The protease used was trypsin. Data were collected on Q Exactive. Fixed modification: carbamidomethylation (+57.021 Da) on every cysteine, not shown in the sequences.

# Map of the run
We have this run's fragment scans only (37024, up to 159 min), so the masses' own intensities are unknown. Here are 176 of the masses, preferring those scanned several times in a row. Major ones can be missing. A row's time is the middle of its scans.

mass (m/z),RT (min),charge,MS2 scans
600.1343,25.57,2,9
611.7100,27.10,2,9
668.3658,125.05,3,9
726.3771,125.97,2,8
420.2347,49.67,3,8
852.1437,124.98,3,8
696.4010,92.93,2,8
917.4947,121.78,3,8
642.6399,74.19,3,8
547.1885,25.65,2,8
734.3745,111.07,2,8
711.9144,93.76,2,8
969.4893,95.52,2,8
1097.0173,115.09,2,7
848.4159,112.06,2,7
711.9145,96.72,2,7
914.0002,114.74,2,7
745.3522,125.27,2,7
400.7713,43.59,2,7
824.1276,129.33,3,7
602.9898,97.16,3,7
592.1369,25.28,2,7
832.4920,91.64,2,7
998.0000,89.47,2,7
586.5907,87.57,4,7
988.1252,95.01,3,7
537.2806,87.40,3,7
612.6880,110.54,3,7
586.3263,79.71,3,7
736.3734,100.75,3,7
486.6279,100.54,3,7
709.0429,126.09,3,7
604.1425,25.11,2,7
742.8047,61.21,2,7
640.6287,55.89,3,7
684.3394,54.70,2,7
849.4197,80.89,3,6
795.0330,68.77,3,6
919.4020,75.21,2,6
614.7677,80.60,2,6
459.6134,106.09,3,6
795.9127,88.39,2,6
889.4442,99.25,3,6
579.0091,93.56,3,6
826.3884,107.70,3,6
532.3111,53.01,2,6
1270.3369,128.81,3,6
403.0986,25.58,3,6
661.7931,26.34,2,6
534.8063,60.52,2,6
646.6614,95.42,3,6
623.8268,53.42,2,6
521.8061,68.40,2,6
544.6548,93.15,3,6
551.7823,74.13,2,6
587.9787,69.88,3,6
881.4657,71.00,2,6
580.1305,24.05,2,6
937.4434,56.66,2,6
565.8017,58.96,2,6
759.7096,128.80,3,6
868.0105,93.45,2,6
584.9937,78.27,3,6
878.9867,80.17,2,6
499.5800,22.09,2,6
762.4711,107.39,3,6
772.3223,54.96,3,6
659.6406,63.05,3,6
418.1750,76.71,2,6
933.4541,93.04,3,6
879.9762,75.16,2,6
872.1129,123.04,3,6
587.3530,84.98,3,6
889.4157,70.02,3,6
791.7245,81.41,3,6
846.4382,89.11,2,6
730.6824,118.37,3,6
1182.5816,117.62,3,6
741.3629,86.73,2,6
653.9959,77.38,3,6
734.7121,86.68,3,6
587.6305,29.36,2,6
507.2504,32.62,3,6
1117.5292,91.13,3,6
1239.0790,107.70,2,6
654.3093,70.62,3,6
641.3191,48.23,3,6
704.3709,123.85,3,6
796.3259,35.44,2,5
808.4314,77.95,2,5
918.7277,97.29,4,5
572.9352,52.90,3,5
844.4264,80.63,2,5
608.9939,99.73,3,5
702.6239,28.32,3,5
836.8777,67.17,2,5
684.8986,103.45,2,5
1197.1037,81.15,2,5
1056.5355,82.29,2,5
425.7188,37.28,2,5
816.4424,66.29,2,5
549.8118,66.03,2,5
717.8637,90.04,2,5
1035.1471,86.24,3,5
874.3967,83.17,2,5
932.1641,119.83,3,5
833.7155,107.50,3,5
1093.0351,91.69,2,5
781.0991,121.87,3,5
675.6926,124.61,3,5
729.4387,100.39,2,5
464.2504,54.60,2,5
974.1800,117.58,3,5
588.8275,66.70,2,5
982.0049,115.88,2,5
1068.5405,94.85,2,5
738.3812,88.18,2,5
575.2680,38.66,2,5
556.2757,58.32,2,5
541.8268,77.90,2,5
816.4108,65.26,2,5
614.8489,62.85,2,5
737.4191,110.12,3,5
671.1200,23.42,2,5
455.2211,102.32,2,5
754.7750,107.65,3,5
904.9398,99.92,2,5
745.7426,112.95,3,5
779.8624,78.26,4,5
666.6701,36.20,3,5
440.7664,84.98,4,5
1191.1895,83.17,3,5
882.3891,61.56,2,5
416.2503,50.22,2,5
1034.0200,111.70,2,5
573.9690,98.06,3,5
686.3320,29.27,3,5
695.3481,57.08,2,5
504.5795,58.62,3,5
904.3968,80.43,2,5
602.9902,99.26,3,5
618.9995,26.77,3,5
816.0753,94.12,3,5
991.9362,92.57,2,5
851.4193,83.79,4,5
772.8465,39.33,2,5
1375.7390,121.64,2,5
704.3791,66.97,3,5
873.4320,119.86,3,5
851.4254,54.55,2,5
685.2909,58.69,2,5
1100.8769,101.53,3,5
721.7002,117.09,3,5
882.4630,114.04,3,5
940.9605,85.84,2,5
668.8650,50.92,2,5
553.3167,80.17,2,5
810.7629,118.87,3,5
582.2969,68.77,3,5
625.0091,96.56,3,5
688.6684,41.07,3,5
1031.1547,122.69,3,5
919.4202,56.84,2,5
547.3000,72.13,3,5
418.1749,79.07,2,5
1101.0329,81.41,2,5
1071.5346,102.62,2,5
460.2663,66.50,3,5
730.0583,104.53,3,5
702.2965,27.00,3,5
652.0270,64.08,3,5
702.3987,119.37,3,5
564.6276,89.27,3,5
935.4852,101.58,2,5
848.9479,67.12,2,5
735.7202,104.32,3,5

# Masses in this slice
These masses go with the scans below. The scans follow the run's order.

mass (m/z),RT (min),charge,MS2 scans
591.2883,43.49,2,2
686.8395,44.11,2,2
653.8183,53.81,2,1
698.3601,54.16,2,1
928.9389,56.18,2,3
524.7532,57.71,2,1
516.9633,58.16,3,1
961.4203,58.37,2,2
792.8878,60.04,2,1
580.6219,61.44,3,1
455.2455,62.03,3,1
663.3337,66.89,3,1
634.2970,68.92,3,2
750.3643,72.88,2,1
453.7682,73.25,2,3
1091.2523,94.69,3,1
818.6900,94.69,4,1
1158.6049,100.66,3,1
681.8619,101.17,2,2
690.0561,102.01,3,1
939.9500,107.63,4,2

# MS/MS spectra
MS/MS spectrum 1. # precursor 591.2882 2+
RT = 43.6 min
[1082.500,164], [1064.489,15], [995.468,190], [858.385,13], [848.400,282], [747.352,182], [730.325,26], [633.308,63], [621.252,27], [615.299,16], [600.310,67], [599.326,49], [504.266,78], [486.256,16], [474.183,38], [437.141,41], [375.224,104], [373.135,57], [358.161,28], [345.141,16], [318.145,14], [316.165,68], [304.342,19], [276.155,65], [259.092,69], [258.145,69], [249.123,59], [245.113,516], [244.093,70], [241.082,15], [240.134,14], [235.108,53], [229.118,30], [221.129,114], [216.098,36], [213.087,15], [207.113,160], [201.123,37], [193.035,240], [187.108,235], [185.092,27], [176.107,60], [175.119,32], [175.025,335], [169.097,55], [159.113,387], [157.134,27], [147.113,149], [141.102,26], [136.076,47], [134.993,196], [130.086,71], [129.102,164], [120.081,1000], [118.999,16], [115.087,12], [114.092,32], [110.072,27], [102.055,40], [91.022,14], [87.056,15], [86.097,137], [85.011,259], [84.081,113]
Ranking:
  VSFTNEEVEK (prob. 0.99)
Peak assignments:
147.113 → y1
276.155 → y2
375.224 → y3
504.266 → y4
633.308 → y5
747.352 → y6
848.400 → y7
995.468 → y8
1082.500 → y9
187.108 → b2
129.102 → y1-H2O
130.086 → y1-NH3
258.145 → y2-H2O
486.256 → y4-H2O
615.299 → y5-H2O
730.325 → y6-NH3
1064.489 → y9-H2O
169.097 → b2-H2O
316.165 → b3-H2O
159.113 → a2
201.123 → int EV-CO
207.113 → int SF-CO
216.098 → int TN
221.129 → int FT-CO
229.118 → int EV
235.108 → int SF
241.082 → int EE-H2O
244.093 → int NE
249.123 → int FT
259.092 → int EE
345.141 → int TNE
358.161 → int EEV
373.135 → int NEE
474.183 → int TNEE
84.081 → imm(K-NH3)
87.056 → imm(N)
102.055 → imm(E)
120.081 → imm(F)

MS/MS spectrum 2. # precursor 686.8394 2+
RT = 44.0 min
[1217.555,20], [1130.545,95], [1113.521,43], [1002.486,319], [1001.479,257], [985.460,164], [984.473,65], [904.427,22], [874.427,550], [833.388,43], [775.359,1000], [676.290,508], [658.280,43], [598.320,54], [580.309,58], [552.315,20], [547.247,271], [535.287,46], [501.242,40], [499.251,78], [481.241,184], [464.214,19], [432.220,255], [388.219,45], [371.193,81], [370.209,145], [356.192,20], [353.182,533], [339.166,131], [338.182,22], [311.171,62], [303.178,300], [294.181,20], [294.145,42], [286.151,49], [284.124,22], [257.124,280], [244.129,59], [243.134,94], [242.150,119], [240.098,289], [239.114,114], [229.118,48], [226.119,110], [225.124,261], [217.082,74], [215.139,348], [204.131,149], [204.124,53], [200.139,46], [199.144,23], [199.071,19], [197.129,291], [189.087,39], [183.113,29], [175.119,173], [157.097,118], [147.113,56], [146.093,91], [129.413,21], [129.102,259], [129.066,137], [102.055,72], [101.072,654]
Ranking:
  ELQQVVEDEQR (prob. 0.99)
Peak assignments:
175.119 → y1
303.178 → y2
432.220 → y3
547.247 → y4
676.290 → y5
775.359 → y6
874.427 → y7
1002.486 → y8
1130.545 → y9
243.134 → b2
371.193 → b3
499.251 → b4
598.320 → b5
286.151 → y2-NH3
658.280 → y5-H2O
984.473 → y8-H2O
985.460 → y8-NH3
1113.521 → y9-NH3
225.124 → b2-H2O
353.182 → b3-H2O
481.241 → b4-H2O
580.309 → b5-H2O
102.055 → a1
215.139 → a2
199.144 → int VV
229.118 → int VE
242.150 → int LQ
257.124 → int QQ
356.192 → int QQV
370.209 → int LQQ
101.072 → imm(Q)

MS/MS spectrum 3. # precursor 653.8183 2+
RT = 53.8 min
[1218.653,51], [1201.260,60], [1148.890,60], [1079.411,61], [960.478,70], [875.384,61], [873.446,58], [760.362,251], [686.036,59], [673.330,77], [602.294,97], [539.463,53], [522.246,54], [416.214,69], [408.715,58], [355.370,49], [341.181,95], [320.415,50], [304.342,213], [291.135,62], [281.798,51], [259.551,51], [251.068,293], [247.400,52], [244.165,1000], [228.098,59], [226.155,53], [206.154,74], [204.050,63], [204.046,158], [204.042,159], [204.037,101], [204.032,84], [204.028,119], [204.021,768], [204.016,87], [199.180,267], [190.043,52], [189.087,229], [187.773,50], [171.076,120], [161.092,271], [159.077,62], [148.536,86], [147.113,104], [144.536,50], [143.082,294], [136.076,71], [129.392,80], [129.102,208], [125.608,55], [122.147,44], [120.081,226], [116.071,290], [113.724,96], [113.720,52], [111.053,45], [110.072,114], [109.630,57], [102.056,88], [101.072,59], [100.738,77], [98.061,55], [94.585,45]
Ranking:
  STGTSLSAWGDPK (prob. 0.99)
Peak assignments:
147.113 → y1
244.165 → y2
416.214 → y4
602.294 → y5
673.330 → y6
760.362 → y7
873.446 → y8
960.478 → y9
189.087 → b2
129.102 → y1-H2O
226.155 → y2-H2O
341.181 → y3-H2O
171.076 → b2-H2O
228.098 → b3-H2O
161.092 → a2

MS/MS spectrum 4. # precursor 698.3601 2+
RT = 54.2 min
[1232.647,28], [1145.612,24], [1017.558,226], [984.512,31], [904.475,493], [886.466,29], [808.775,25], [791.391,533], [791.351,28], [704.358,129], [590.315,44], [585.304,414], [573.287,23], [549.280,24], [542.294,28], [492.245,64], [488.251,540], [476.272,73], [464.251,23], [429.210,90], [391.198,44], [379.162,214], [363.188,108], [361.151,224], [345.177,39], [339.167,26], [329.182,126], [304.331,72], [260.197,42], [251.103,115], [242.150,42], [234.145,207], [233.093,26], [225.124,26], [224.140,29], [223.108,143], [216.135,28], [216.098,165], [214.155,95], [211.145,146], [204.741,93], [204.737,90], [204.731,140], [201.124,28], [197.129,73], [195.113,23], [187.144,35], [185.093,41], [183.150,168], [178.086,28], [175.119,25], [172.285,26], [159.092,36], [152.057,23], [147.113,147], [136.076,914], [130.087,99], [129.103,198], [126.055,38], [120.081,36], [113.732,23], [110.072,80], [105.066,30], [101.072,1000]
Ranking:
  YSQLLSNNLESK (prob. 0.99)
Peak assignments:
147.113 → y1
234.145 → y2
363.188 → y3
476.272 → y4
590.315 → y5
704.358 → y6
791.391 → y7
904.475 → y8
1017.558 → y9
1145.612 → y10
1232.647 → y11
251.103 → b2
379.162 → b3
492.245 → b4
129.103 → y1-H2O
130.087 → y1-NH3
216.135 → y2-H2O
345.177 → y3-H2O
573.287 → y5-NH3
886.466 → y8-H2O
233.093 → b2-H2O
361.151 → b3-H2O
223.108 → a2
464.251 → a4
201.124 → int LS
214.155 → int QL-CO
216.098 → int SQ
242.150 → int QL
329.182 → int SQL
429.210 → int LSNN
101.072 → imm(Q)
136.076 → imm(Y)

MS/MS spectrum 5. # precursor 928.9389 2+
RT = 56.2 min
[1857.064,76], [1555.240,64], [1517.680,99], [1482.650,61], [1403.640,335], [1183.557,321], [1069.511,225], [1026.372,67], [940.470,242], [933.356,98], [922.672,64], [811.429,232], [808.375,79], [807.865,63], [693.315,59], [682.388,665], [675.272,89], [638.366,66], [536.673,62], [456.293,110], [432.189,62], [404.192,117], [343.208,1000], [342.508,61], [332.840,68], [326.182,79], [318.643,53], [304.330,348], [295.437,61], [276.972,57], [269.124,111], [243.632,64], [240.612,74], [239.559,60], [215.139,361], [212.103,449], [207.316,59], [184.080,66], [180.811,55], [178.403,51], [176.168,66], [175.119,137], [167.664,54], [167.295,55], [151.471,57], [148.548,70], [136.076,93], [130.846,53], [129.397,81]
Ranking:
  EIPNGYNEEEPEIPAR (prob. 0.99)
Peak assignments:
175.119 → y1
343.208 → y3
456.293 → y4
682.388 → y6
811.429 → y7
940.470 → y8
1069.511 → y9
1183.557 → y10
1403.640 → y12
1517.680 → y13
807.865 → y14²⁺
326.182 → y3-NH3
693.315 → y12-H2O²⁺
215.139 → a2
212.103 → int PN
269.124 → int PNG
432.189 → int PNGY
675.272 → int PNGYNE
136.076 → imm(Y)

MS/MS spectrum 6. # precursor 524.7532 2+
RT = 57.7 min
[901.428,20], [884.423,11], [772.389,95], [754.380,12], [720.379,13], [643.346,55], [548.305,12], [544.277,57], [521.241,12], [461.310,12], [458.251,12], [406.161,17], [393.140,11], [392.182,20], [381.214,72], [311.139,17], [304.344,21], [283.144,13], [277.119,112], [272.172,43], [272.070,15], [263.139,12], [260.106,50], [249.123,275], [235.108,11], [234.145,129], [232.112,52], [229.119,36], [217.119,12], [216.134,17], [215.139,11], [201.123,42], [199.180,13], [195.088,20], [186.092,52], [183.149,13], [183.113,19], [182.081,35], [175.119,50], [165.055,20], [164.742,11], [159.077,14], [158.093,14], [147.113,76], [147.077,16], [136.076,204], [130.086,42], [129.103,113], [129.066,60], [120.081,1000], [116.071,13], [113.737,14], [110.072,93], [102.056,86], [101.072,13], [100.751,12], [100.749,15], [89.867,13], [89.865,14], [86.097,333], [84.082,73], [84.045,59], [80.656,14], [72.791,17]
Ranking:
  FEEVYFSK (prob. 0.99)
Peak assignments:
147.113 → y1
234.145 → y2
381.214 → y3
544.277 → y4
643.346 → y5
772.389 → y6
901.428 → y7
277.119 → b2
406.161 → b3
129.103 → y1-H2O
130.086 → y1-NH3
216.134 → y2-H2O
217.119 → y2-NH3
754.380 → y6-H2O
249.123 → a2
201.123 → int EV-CO
229.119 → int EV
235.108 → int FS
263.139 → int VY
283.144 → int YF-CO
311.139 → int YF
392.182 → int EVY
84.045 → imm(E-H2O)
84.082 → imm(K-NH3)
102.056 → imm(E)
120.081 → imm(F)
136.076 → imm(Y)

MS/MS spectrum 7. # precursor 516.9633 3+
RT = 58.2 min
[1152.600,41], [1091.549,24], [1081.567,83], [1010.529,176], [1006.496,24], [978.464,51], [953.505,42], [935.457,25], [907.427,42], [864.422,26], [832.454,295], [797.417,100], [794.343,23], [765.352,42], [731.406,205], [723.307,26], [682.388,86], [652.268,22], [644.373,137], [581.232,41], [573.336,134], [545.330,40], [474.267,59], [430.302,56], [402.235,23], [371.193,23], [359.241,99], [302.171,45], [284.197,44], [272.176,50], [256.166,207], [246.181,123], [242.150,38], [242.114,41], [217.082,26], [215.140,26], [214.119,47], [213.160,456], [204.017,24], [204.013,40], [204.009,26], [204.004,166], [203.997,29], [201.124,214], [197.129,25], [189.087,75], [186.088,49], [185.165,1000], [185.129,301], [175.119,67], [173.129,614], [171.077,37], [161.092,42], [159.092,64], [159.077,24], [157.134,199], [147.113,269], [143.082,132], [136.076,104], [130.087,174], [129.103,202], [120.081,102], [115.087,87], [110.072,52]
Ranking:
  IVLAAAGGVDHDALVK (prob. 0.99)
Peak assignments:
147.113 → y1
246.181 → y2
430.302 → y4
545.330 → y5
682.388 → y6
797.417 → y7
953.505 → y9
1010.529 → y10
1081.567 → y11
1152.600 → y12
213.160 → b2
129.103 → y1-H2O
130.087 → y1-NH3
185.165 → a2
186.088 → int AGG
214.119 → int AAA
256.166 → int LAA
284.197 → int VLA
110.072 → imm(H)

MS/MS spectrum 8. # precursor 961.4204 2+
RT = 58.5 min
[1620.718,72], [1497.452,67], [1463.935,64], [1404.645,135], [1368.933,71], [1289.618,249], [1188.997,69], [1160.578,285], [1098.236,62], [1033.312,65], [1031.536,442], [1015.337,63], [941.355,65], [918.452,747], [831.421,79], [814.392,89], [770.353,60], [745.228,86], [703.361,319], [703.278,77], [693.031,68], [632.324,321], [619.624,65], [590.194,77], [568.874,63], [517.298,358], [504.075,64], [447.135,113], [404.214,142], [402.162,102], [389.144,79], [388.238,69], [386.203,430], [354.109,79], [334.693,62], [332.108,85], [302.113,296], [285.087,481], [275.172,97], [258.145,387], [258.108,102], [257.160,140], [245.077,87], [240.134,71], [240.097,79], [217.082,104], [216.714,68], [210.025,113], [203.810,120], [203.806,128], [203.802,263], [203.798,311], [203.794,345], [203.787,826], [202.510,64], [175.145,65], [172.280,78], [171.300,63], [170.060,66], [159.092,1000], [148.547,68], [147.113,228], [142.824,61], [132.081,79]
Ranking:
  WDSEDEELSQADIEQK (prob. 0.99)
Peak assignments:
147.113 → y1
275.172 → y2
404.214 → y3
517.298 → y4
632.324 → y5
703.361 → y6
831.421 → y7
918.452 → y8
1031.536 → y9
1160.578 → y10
1289.618 → y11
1404.645 → y12
1620.718 → y14
302.113 → b2
389.144 → b3
257.160 → y2-H2O
258.145 → y2-NH3
386.203 → y3-H2O
814.392 → y7-NH3
217.082 → int SE
240.097 → int EQ-H2O
245.077 → int ED
258.108 → int EQ
332.108 → int DSE
402.162 → int SQAD
447.135 → int DSED
159.092 → imm(W)

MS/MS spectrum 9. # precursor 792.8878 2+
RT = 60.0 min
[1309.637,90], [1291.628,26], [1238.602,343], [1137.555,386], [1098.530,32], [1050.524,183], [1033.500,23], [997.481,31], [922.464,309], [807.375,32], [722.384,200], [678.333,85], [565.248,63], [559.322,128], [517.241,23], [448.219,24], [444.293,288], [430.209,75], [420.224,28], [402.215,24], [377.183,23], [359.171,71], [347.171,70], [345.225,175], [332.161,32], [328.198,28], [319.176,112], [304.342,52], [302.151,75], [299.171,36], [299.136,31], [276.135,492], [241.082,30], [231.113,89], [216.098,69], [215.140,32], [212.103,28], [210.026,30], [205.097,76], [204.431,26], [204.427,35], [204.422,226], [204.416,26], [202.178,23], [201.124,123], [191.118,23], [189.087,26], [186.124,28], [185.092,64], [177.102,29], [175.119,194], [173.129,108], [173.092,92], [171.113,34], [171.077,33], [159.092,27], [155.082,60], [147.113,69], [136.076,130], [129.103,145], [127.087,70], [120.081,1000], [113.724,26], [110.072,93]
Ranking:
  AGFATSQEAYDVAVR (prob. 0.99)
Peak assignments:
175.119 → y1
345.225 → y3
444.293 → y4
559.322 → y5
722.384 → y6
922.464 → y8
1050.524 → y9
1137.555 → y10
1238.602 → y11
1309.637 → y12
276.135 → b3
347.171 → b4
448.219 → b5
328.198 → y3-NH3
1033.500 → y9-NH3
1291.628 → y12-H2O
430.209 → b5-H2O
517.241 → b6-H2O
319.176 → a4
420.224 → a5
155.082 → int AT-H2O
171.077 → int TS-H2O
171.113 → int VA
173.092 → int AT
177.102 → int GF-CO
189.087 → int TS
205.097 → int GF
216.098 → int SQ
377.183 → int GFAT
120.081 → imm(F)
136.076 → imm(Y)

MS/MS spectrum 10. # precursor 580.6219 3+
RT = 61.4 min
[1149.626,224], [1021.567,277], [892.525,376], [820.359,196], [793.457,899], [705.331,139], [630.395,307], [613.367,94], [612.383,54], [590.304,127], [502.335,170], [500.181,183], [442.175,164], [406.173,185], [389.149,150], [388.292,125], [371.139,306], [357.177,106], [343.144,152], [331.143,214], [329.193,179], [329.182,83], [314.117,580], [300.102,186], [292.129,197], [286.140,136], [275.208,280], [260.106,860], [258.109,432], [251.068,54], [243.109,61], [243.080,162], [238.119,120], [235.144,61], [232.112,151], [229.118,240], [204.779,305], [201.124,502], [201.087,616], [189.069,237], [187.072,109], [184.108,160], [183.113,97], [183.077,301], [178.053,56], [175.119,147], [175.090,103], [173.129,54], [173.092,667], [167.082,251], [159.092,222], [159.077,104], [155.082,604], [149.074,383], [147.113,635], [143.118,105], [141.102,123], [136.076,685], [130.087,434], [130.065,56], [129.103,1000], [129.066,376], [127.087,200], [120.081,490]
Ranking:
  EAMQMGAEVYQNLKK (prob. 0.99)
Peak assignments:
147.113 → y1
275.208 → y2
388.292 → y3
502.335 → y4
630.395 → y5
793.457 → y6
892.525 → y7
1021.567 → y8
1149.626 → y10
201.087 → b2
129.103 → y1-H2O
130.087 → y1-NH3
613.367 → y5-NH3
183.077 → b2-H2O
314.117 → b3-H2O
442.175 → b4-H2O
173.092 → a2
258.109 → int GAE
260.106 → int MGA
331.143 → int AMQ
357.177 → int GAEV
389.149 → int MGAE
406.173 → int YQN
136.076 → imm(Y)

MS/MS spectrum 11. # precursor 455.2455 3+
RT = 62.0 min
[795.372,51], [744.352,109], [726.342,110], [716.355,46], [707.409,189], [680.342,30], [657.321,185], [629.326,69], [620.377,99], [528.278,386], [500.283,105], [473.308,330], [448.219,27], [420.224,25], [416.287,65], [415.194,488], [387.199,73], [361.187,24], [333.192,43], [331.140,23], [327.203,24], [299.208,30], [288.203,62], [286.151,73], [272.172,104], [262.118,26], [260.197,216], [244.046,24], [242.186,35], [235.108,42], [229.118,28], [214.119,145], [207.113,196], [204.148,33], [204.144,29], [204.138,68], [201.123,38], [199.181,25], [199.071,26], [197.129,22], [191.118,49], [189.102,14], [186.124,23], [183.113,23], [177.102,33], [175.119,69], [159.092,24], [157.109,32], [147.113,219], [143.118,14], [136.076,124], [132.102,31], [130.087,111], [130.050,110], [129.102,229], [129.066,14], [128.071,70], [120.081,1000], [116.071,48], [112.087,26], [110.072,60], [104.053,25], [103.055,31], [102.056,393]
Ranking:
  REELESFGGVLK (prob. 0.99)
Peak assignments:
147.113 → y1
260.197 → y2
416.287 → y4
473.308 → y5
620.377 → y6
707.409 → y7
286.151 → b2
415.194 → b3
528.278 → b4
657.321 → b5
744.352 → b6
129.102 → y1-H2O
130.087 → y1-NH3
242.186 → y2-H2O
726.342 → b6-H2O
387.199 → a3
500.283 → a4
629.326 → a5
716.355 → a6
207.113 → int SF-CO
214.119 → int GGV
235.108 → int SF
262.118 → int FGG
327.203 → int GGVL
361.187 → int FGGV
102.056 → imm(E)
112.087 → imm(R-NH3)
120.081 → imm(F)

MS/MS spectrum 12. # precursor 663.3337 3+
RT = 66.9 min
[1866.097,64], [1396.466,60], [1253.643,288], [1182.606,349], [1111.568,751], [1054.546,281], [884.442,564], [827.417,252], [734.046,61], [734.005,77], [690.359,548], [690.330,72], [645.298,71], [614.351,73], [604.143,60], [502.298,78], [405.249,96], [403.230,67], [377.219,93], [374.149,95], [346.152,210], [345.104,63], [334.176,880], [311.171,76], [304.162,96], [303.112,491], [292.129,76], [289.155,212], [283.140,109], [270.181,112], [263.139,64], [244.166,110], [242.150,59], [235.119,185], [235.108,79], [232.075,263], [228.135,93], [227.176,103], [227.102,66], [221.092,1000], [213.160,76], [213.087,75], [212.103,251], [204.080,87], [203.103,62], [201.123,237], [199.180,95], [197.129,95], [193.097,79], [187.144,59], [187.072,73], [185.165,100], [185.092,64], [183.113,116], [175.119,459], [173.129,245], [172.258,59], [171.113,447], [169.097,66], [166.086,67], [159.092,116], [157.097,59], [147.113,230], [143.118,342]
Ranking:
  YGLVAACAAGGLGHGMVVER (prob. 0.99)
Peak assignments:
175.119 → y1
304.162 → y2
403.230 → y3
502.298 → y4
690.359 → y6
827.417 → y7
884.442 → y8
1054.546 → y10
1111.568 → y11
1182.606 → y12
1253.643 → y13
221.092 → b2
334.176 → b3
193.097 → a2
143.118 → int GL-CO
171.113 → int GL
185.165 → int LV-CO
204.080 → int AC-CO
213.160 → int LV
228.135 → int GGL
232.075 → int AC
242.150 → int VAA
270.181 → int GLV
303.112 → int AAC
374.149 → int AACA

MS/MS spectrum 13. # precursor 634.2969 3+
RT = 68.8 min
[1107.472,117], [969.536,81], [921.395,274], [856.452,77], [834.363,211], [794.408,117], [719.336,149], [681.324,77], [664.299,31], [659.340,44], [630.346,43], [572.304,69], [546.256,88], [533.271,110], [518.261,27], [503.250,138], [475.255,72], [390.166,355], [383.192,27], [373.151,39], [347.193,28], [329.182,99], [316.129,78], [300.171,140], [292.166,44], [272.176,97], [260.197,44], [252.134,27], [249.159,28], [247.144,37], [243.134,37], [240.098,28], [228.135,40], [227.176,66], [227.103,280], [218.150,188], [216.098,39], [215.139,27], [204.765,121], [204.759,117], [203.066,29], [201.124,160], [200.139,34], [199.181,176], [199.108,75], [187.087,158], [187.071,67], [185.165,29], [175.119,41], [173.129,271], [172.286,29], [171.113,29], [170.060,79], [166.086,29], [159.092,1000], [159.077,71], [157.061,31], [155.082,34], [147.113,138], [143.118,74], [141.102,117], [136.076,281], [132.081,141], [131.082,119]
Ranking:
  YKPEYIWSDGEWEAK (prob. 0.99)
Peak assignments:
147.113 → y1
218.150 → y2
347.193 → y3
533.271 → y4
719.336 → y6
834.363 → y7
921.395 → y8
1107.472 → y9
292.166 → b2
518.261 → b4
681.324 → b5
794.408 → b6
200.139 → y2-H2O
201.124 → y2-NH3
329.182 → y3-H2O
664.299 → b5-NH3
159.077 → int GE-CO
187.071 → int GE
199.108 → int PE-CO
203.066 → int SD
227.103 → int PE
272.176 → int IW-CO
300.171 → int IW
316.129 → int EW
373.151 → int GEW
390.166 → int PEY
503.250 → int PEYI
136.076 → imm(Y)
159.092 → imm(W)

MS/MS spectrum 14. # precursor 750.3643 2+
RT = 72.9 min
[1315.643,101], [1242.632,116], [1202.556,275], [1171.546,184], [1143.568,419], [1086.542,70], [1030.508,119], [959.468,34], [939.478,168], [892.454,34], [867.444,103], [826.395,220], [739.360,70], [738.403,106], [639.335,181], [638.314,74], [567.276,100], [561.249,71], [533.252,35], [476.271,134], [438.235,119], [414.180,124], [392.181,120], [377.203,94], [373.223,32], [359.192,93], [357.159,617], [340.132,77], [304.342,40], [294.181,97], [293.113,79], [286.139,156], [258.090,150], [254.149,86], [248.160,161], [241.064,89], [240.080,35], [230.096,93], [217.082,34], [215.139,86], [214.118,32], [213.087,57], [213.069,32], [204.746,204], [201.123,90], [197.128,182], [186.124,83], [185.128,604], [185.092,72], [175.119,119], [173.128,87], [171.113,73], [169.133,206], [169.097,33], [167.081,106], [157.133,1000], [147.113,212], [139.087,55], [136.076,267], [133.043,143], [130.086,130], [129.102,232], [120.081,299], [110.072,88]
Ranking:
  CPVGFISTAEGSFK (prob. 0.99)
Peak assignments:
147.113 → y1
294.181 → y2
438.235 → y4
567.276 → y5
638.314 → y6
739.360 → y7
826.395 → y8
939.478 → y9
1086.542 → y10
1143.568 → y11
1242.632 → y12
258.090 → b2
357.159 → b3
414.180 → b4
561.249 → b5
129.102 → y1-H2O
130.086 → y1-NH3
240.080 → b2-H2O
133.043 → a1
230.096 → a2
533.252 → a5
254.149 → int PVG
120.081 → imm(F)

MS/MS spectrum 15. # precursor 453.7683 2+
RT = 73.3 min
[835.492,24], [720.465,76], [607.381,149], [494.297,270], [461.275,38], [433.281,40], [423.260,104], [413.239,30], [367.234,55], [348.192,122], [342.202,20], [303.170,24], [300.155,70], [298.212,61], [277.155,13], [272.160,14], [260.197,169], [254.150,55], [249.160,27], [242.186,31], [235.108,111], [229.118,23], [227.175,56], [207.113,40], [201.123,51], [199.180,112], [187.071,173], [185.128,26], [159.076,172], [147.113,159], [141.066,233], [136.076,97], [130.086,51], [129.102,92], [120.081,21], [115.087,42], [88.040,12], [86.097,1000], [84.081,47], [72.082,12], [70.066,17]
Ranking:
  ADLIAYLK (prob. 0.98)
Peak assignments:
147.113 → y1
260.197 → y2
423.260 → y3
494.297 → y4
607.381 → y5
720.465 → y6
835.492 → y7
187.071 → b2
300.155 → b3
413.239 → b4
129.102 → y1-H2O
130.086 → y1-NH3
242.186 → y2-H2O
159.076 → a2
272.160 → a3
185.128 → int IA
199.180 → int LI-CO
201.123 → int DL-CO
207.113 → int AY-CO
227.175 → int LI
229.118 → int DL
235.108 → int AY
249.160 → int YL-CO
277.155 → int YL
298.212 → int LIA
342.202 → int DLI
348.192 → int IAY
461.275 → int LIAY
84.081 → imm(K-NH3)
86.097 → imm(L/I)
88.040 → imm(D)
136.076 → imm(Y)

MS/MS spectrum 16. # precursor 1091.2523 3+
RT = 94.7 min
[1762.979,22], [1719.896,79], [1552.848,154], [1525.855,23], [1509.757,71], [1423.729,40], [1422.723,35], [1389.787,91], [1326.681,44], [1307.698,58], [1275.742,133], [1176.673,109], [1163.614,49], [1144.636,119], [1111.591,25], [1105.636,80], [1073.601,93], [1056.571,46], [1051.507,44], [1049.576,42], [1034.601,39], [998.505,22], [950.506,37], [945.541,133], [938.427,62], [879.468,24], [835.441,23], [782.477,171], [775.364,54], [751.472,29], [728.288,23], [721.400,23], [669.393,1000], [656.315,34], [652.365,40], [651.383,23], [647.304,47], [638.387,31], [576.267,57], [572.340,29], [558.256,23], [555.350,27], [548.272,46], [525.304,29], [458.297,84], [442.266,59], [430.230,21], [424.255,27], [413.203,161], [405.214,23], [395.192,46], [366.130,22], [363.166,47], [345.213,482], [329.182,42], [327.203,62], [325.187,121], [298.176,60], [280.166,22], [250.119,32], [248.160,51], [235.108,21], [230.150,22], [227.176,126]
Ranking:
  IISQLTIQHAAVNYPLSDYAQYIPNLPTK (prob. 0.99)
Peak assignments:
248.160 → y2
345.213 → y3
458.297 → y4
572.340 → y5
669.393 → y6
782.477 → y7
945.541 → y8
1073.601 → y9
1144.636 → y10
1307.698 → y11
1422.723 → y12
1509.757 → y13
1719.896 → y15
227.176 → b2
442.266 → b4
555.350 → b5
1034.601 → b9
1105.636 → b10
1176.673 → b11
1275.742 → b12
1389.787 → b13
1552.848 → b14
1762.979 → b16
230.150 → y2-H2O
327.203 → y3-H2O
651.383 → y6-H2O
652.365 → y6-NH3
1056.571 → y9-NH3
424.255 → b4-H2O
751.472 → b7-H2O
235.108 → int YA
280.166 → int PLS-H2O
298.176 → int PLS
325.187 → int IPN
329.182 → int ISQ
363.166 → int YAQ
366.130 → int SDY
405.214 → int QYI
413.203 → int PLSD
430.230 → int SQLT
576.267 → int PLSDY
647.304 → int PLSDYA
1423.729 → y12 13C

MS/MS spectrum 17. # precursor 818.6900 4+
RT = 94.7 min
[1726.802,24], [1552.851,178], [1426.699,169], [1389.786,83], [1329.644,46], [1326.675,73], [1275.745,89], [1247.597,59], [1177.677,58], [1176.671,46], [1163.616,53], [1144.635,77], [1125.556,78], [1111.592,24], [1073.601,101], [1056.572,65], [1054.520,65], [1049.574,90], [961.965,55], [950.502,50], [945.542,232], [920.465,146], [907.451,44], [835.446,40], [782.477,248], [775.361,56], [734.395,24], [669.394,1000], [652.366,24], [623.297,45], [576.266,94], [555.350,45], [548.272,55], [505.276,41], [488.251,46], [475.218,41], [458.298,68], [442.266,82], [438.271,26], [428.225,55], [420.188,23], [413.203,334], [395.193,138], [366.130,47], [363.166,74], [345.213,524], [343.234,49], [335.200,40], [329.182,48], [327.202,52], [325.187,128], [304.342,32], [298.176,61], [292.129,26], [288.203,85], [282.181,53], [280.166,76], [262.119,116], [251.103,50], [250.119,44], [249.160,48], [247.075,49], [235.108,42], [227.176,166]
The same neutral mass as scan 16, in a different charge state and at about the same time. Recurring here: scan 16's b14, y3, y4, y6, y7, y8, y9 and y10.
Ranking:
  IISQLTIQHAAVNYPLSDYAQYIPNLPTK (prob. 0.99)
Peak assignments:
345.213 → y3
458.298 → y4
669.394 → y6
335.200 → y6²⁺
782.477 → y7
945.542 → y8
1073.601 → y9
1144.635 → y10
227.176 → b2
442.266 → b4
555.350 → b5
1176.671 → b11
1275.745 → b12
1389.786 → b13
1552.851 → b14
327.202 → y3-H2O
652.366 → y6-NH3
1056.572 → y9-NH3
235.108 → int YA
280.166 → int PLS-H2O
292.129 → int QY
298.176 → int PLS
325.187 → int IPN
329.182 → int ISQ
363.166 → int YAQ
366.130 → int SDY
413.203 → int PLSD
438.271 → int IPNL
488.251 → int NYPL
576.266 → int PLSDY
1177.677 → b11 13C

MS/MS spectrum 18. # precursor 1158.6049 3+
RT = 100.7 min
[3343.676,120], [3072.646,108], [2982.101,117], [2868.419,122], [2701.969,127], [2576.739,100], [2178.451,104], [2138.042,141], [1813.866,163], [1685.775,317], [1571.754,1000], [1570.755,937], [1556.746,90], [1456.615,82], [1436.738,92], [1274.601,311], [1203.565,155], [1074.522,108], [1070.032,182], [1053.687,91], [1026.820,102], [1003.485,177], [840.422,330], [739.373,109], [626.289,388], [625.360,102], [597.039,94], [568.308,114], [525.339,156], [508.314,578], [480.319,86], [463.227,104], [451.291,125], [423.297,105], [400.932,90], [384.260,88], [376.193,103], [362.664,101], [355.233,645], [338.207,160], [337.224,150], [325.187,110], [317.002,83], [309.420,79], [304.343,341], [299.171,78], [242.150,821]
Ranking:
  QILLGIQDLLNDPNIKDPAQAEAYTIYSSNR (prob. 0.99)
Peak assignments:
376.193 → y3
463.227 → y4
626.289 → y5
739.373 → y6
840.422 → y7
1003.485 → y8
1074.522 → y9
1203.565 → y10
1274.601 → y11
1570.755 → y14
1685.775 → y15
1813.866 → y16
2138.042 → y19
242.150 → b2
355.233 → b3
525.339 → b5
337.224 → b3-H2O
338.207 → b3-NH3
451.291 → b4-NH3
508.314 → b5-NH3
299.171 → int GIQ
325.187 → int PNI
568.308 → int PNIKD
1571.754 → y14 13C

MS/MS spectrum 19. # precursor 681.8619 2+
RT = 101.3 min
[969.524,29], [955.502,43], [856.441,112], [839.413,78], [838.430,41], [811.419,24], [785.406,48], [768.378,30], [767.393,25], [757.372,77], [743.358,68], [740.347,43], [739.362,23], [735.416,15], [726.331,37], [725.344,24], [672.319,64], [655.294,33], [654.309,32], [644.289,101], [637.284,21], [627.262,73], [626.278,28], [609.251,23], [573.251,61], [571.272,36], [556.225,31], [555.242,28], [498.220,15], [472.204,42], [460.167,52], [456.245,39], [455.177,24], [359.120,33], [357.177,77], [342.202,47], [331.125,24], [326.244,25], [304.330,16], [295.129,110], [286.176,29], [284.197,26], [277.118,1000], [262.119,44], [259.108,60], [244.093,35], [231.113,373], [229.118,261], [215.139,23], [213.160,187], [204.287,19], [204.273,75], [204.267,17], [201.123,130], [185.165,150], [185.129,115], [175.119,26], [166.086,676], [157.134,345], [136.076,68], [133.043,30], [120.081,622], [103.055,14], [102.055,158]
Ranking:
  AITDNELVLVEF (prob. 0.99)
Peak assignments:
166.086 → y1
295.129 → y2
185.129 → b2
286.176 → b3
644.289 → b6
757.372 → b7
856.441 → b8
969.524 → b9
277.118 → y2-H2O
498.220 → b5-NH3
626.278 → b6-H2O
627.262 → b6-NH3
739.362 → b7-H2O
740.347 → b7-NH3
838.430 → b8-H2O
839.413 → b8-NH3
157.134 → a2
185.165 → int LV-CO
201.123 → int VE-CO
213.160 → int LV
215.139 → int IT
229.118 → int VE
244.093 → int NE
326.244 → int LVL
331.125 → int TDN
342.202 → int ELV
357.177 → int NEL
359.120 → int DNE
456.245 → int NELV
460.167 → int TDNE
472.204 → int DNEL
102.055 → imm(E)
120.081 → imm(F)

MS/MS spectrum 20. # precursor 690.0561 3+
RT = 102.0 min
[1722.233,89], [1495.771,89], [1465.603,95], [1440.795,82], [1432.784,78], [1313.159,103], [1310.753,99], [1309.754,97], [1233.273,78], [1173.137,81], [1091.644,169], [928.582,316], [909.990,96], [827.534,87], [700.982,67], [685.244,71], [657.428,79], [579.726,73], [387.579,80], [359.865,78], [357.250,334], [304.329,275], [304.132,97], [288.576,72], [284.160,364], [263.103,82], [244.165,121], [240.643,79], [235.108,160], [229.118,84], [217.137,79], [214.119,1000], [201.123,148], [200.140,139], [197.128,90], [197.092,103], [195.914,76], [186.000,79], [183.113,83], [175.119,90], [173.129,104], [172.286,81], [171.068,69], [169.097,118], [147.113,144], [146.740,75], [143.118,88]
Ranking:
  VNITSIMAFYTGITAKPLK (prob. 0.99)
Peak assignments:
147.113 → y1
357.250 → y3
657.428 → y6
827.534 → y8
928.582 → y9
1091.644 → y10
1309.754 → y12
1440.795 → y13
214.119 → b2
197.092 → b2-NH3
173.129 → int SI-CO
183.113 → int SI-H2O
200.140 → int AK
201.123 → int SI
1310.753 → y12 13C

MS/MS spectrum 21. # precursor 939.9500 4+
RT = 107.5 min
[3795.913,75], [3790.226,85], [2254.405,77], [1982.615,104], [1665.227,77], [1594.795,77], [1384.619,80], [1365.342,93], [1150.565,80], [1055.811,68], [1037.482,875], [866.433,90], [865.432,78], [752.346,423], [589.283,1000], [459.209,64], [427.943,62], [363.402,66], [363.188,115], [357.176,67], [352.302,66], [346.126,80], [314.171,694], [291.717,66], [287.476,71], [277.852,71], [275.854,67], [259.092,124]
Ranking:
  DVVVDETLQDIDKDGDGAVSLEEYLGDLYPESEK isolated at M+1 (prob. 0.60)
Peak assignments:
363.188 → y3
589.283 → y5
752.346 → y6
865.432 → y7
1037.482 → y9
1150.565 → y10
314.171 → b3
259.092 → int EE
346.126 → int DET
357.176 → int LQD
459.209 → int DETL
866.433 → y7 13C

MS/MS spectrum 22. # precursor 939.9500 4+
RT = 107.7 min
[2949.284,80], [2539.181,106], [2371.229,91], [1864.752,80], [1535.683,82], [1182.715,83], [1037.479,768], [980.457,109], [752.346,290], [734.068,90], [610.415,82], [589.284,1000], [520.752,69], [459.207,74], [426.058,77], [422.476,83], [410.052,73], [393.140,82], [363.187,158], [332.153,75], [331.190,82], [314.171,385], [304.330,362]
Ranking:
  DVVVDETLQDIDKDGDGAVSLEEYLGDLYPESEK isolated at M+1 (prob. 0.60)
Peak assignments:
363.187 → y3
589.284 → y5
752.346 → y6
980.457 → y8
1037.479 → y9
314.171 → b3
459.207 → int DETL

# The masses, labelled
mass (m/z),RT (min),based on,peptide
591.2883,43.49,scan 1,VSFTNEEVEK
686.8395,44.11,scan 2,ELQQVVEDEQR
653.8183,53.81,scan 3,STGTSLSAWGDPK
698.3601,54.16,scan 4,YSQLLSNNLESK
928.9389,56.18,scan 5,EIPNGYNEEEPEIPAR
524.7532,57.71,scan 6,FEEVYFSK
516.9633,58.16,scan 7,IVLAAAGGVDHDALVK
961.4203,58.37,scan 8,WDSEDEELSQADIEQK
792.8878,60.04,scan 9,AGFATSQEAYDVAVR
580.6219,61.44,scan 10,EAMQMGAEVYQNLKK
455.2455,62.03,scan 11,REELESFGGVLK
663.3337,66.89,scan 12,YGLVAACAAGGLGHGMVVER
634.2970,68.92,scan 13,YKPEYIWSDGEWEAK
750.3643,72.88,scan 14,CPVGFISTAEGSFK
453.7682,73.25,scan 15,ADLIAYLK
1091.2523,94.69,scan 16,IISQLTIQHAAVNYPLSDYAQYIPNLPTK
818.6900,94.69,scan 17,IISQLTIQHAAVNYPLSDYAQYIPNLPTK
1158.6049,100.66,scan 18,QILLGIQDLLNDPNIKDPAQAEAYTIYSSNR
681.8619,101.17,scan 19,AITDNELVLVEF
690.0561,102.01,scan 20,VNITSIMAFYTGITAKPLK
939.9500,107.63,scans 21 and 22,DVVVDETLQDIDKDGDGAVSLEEYLGDLYPESEK isolated at M+1 (uncertain)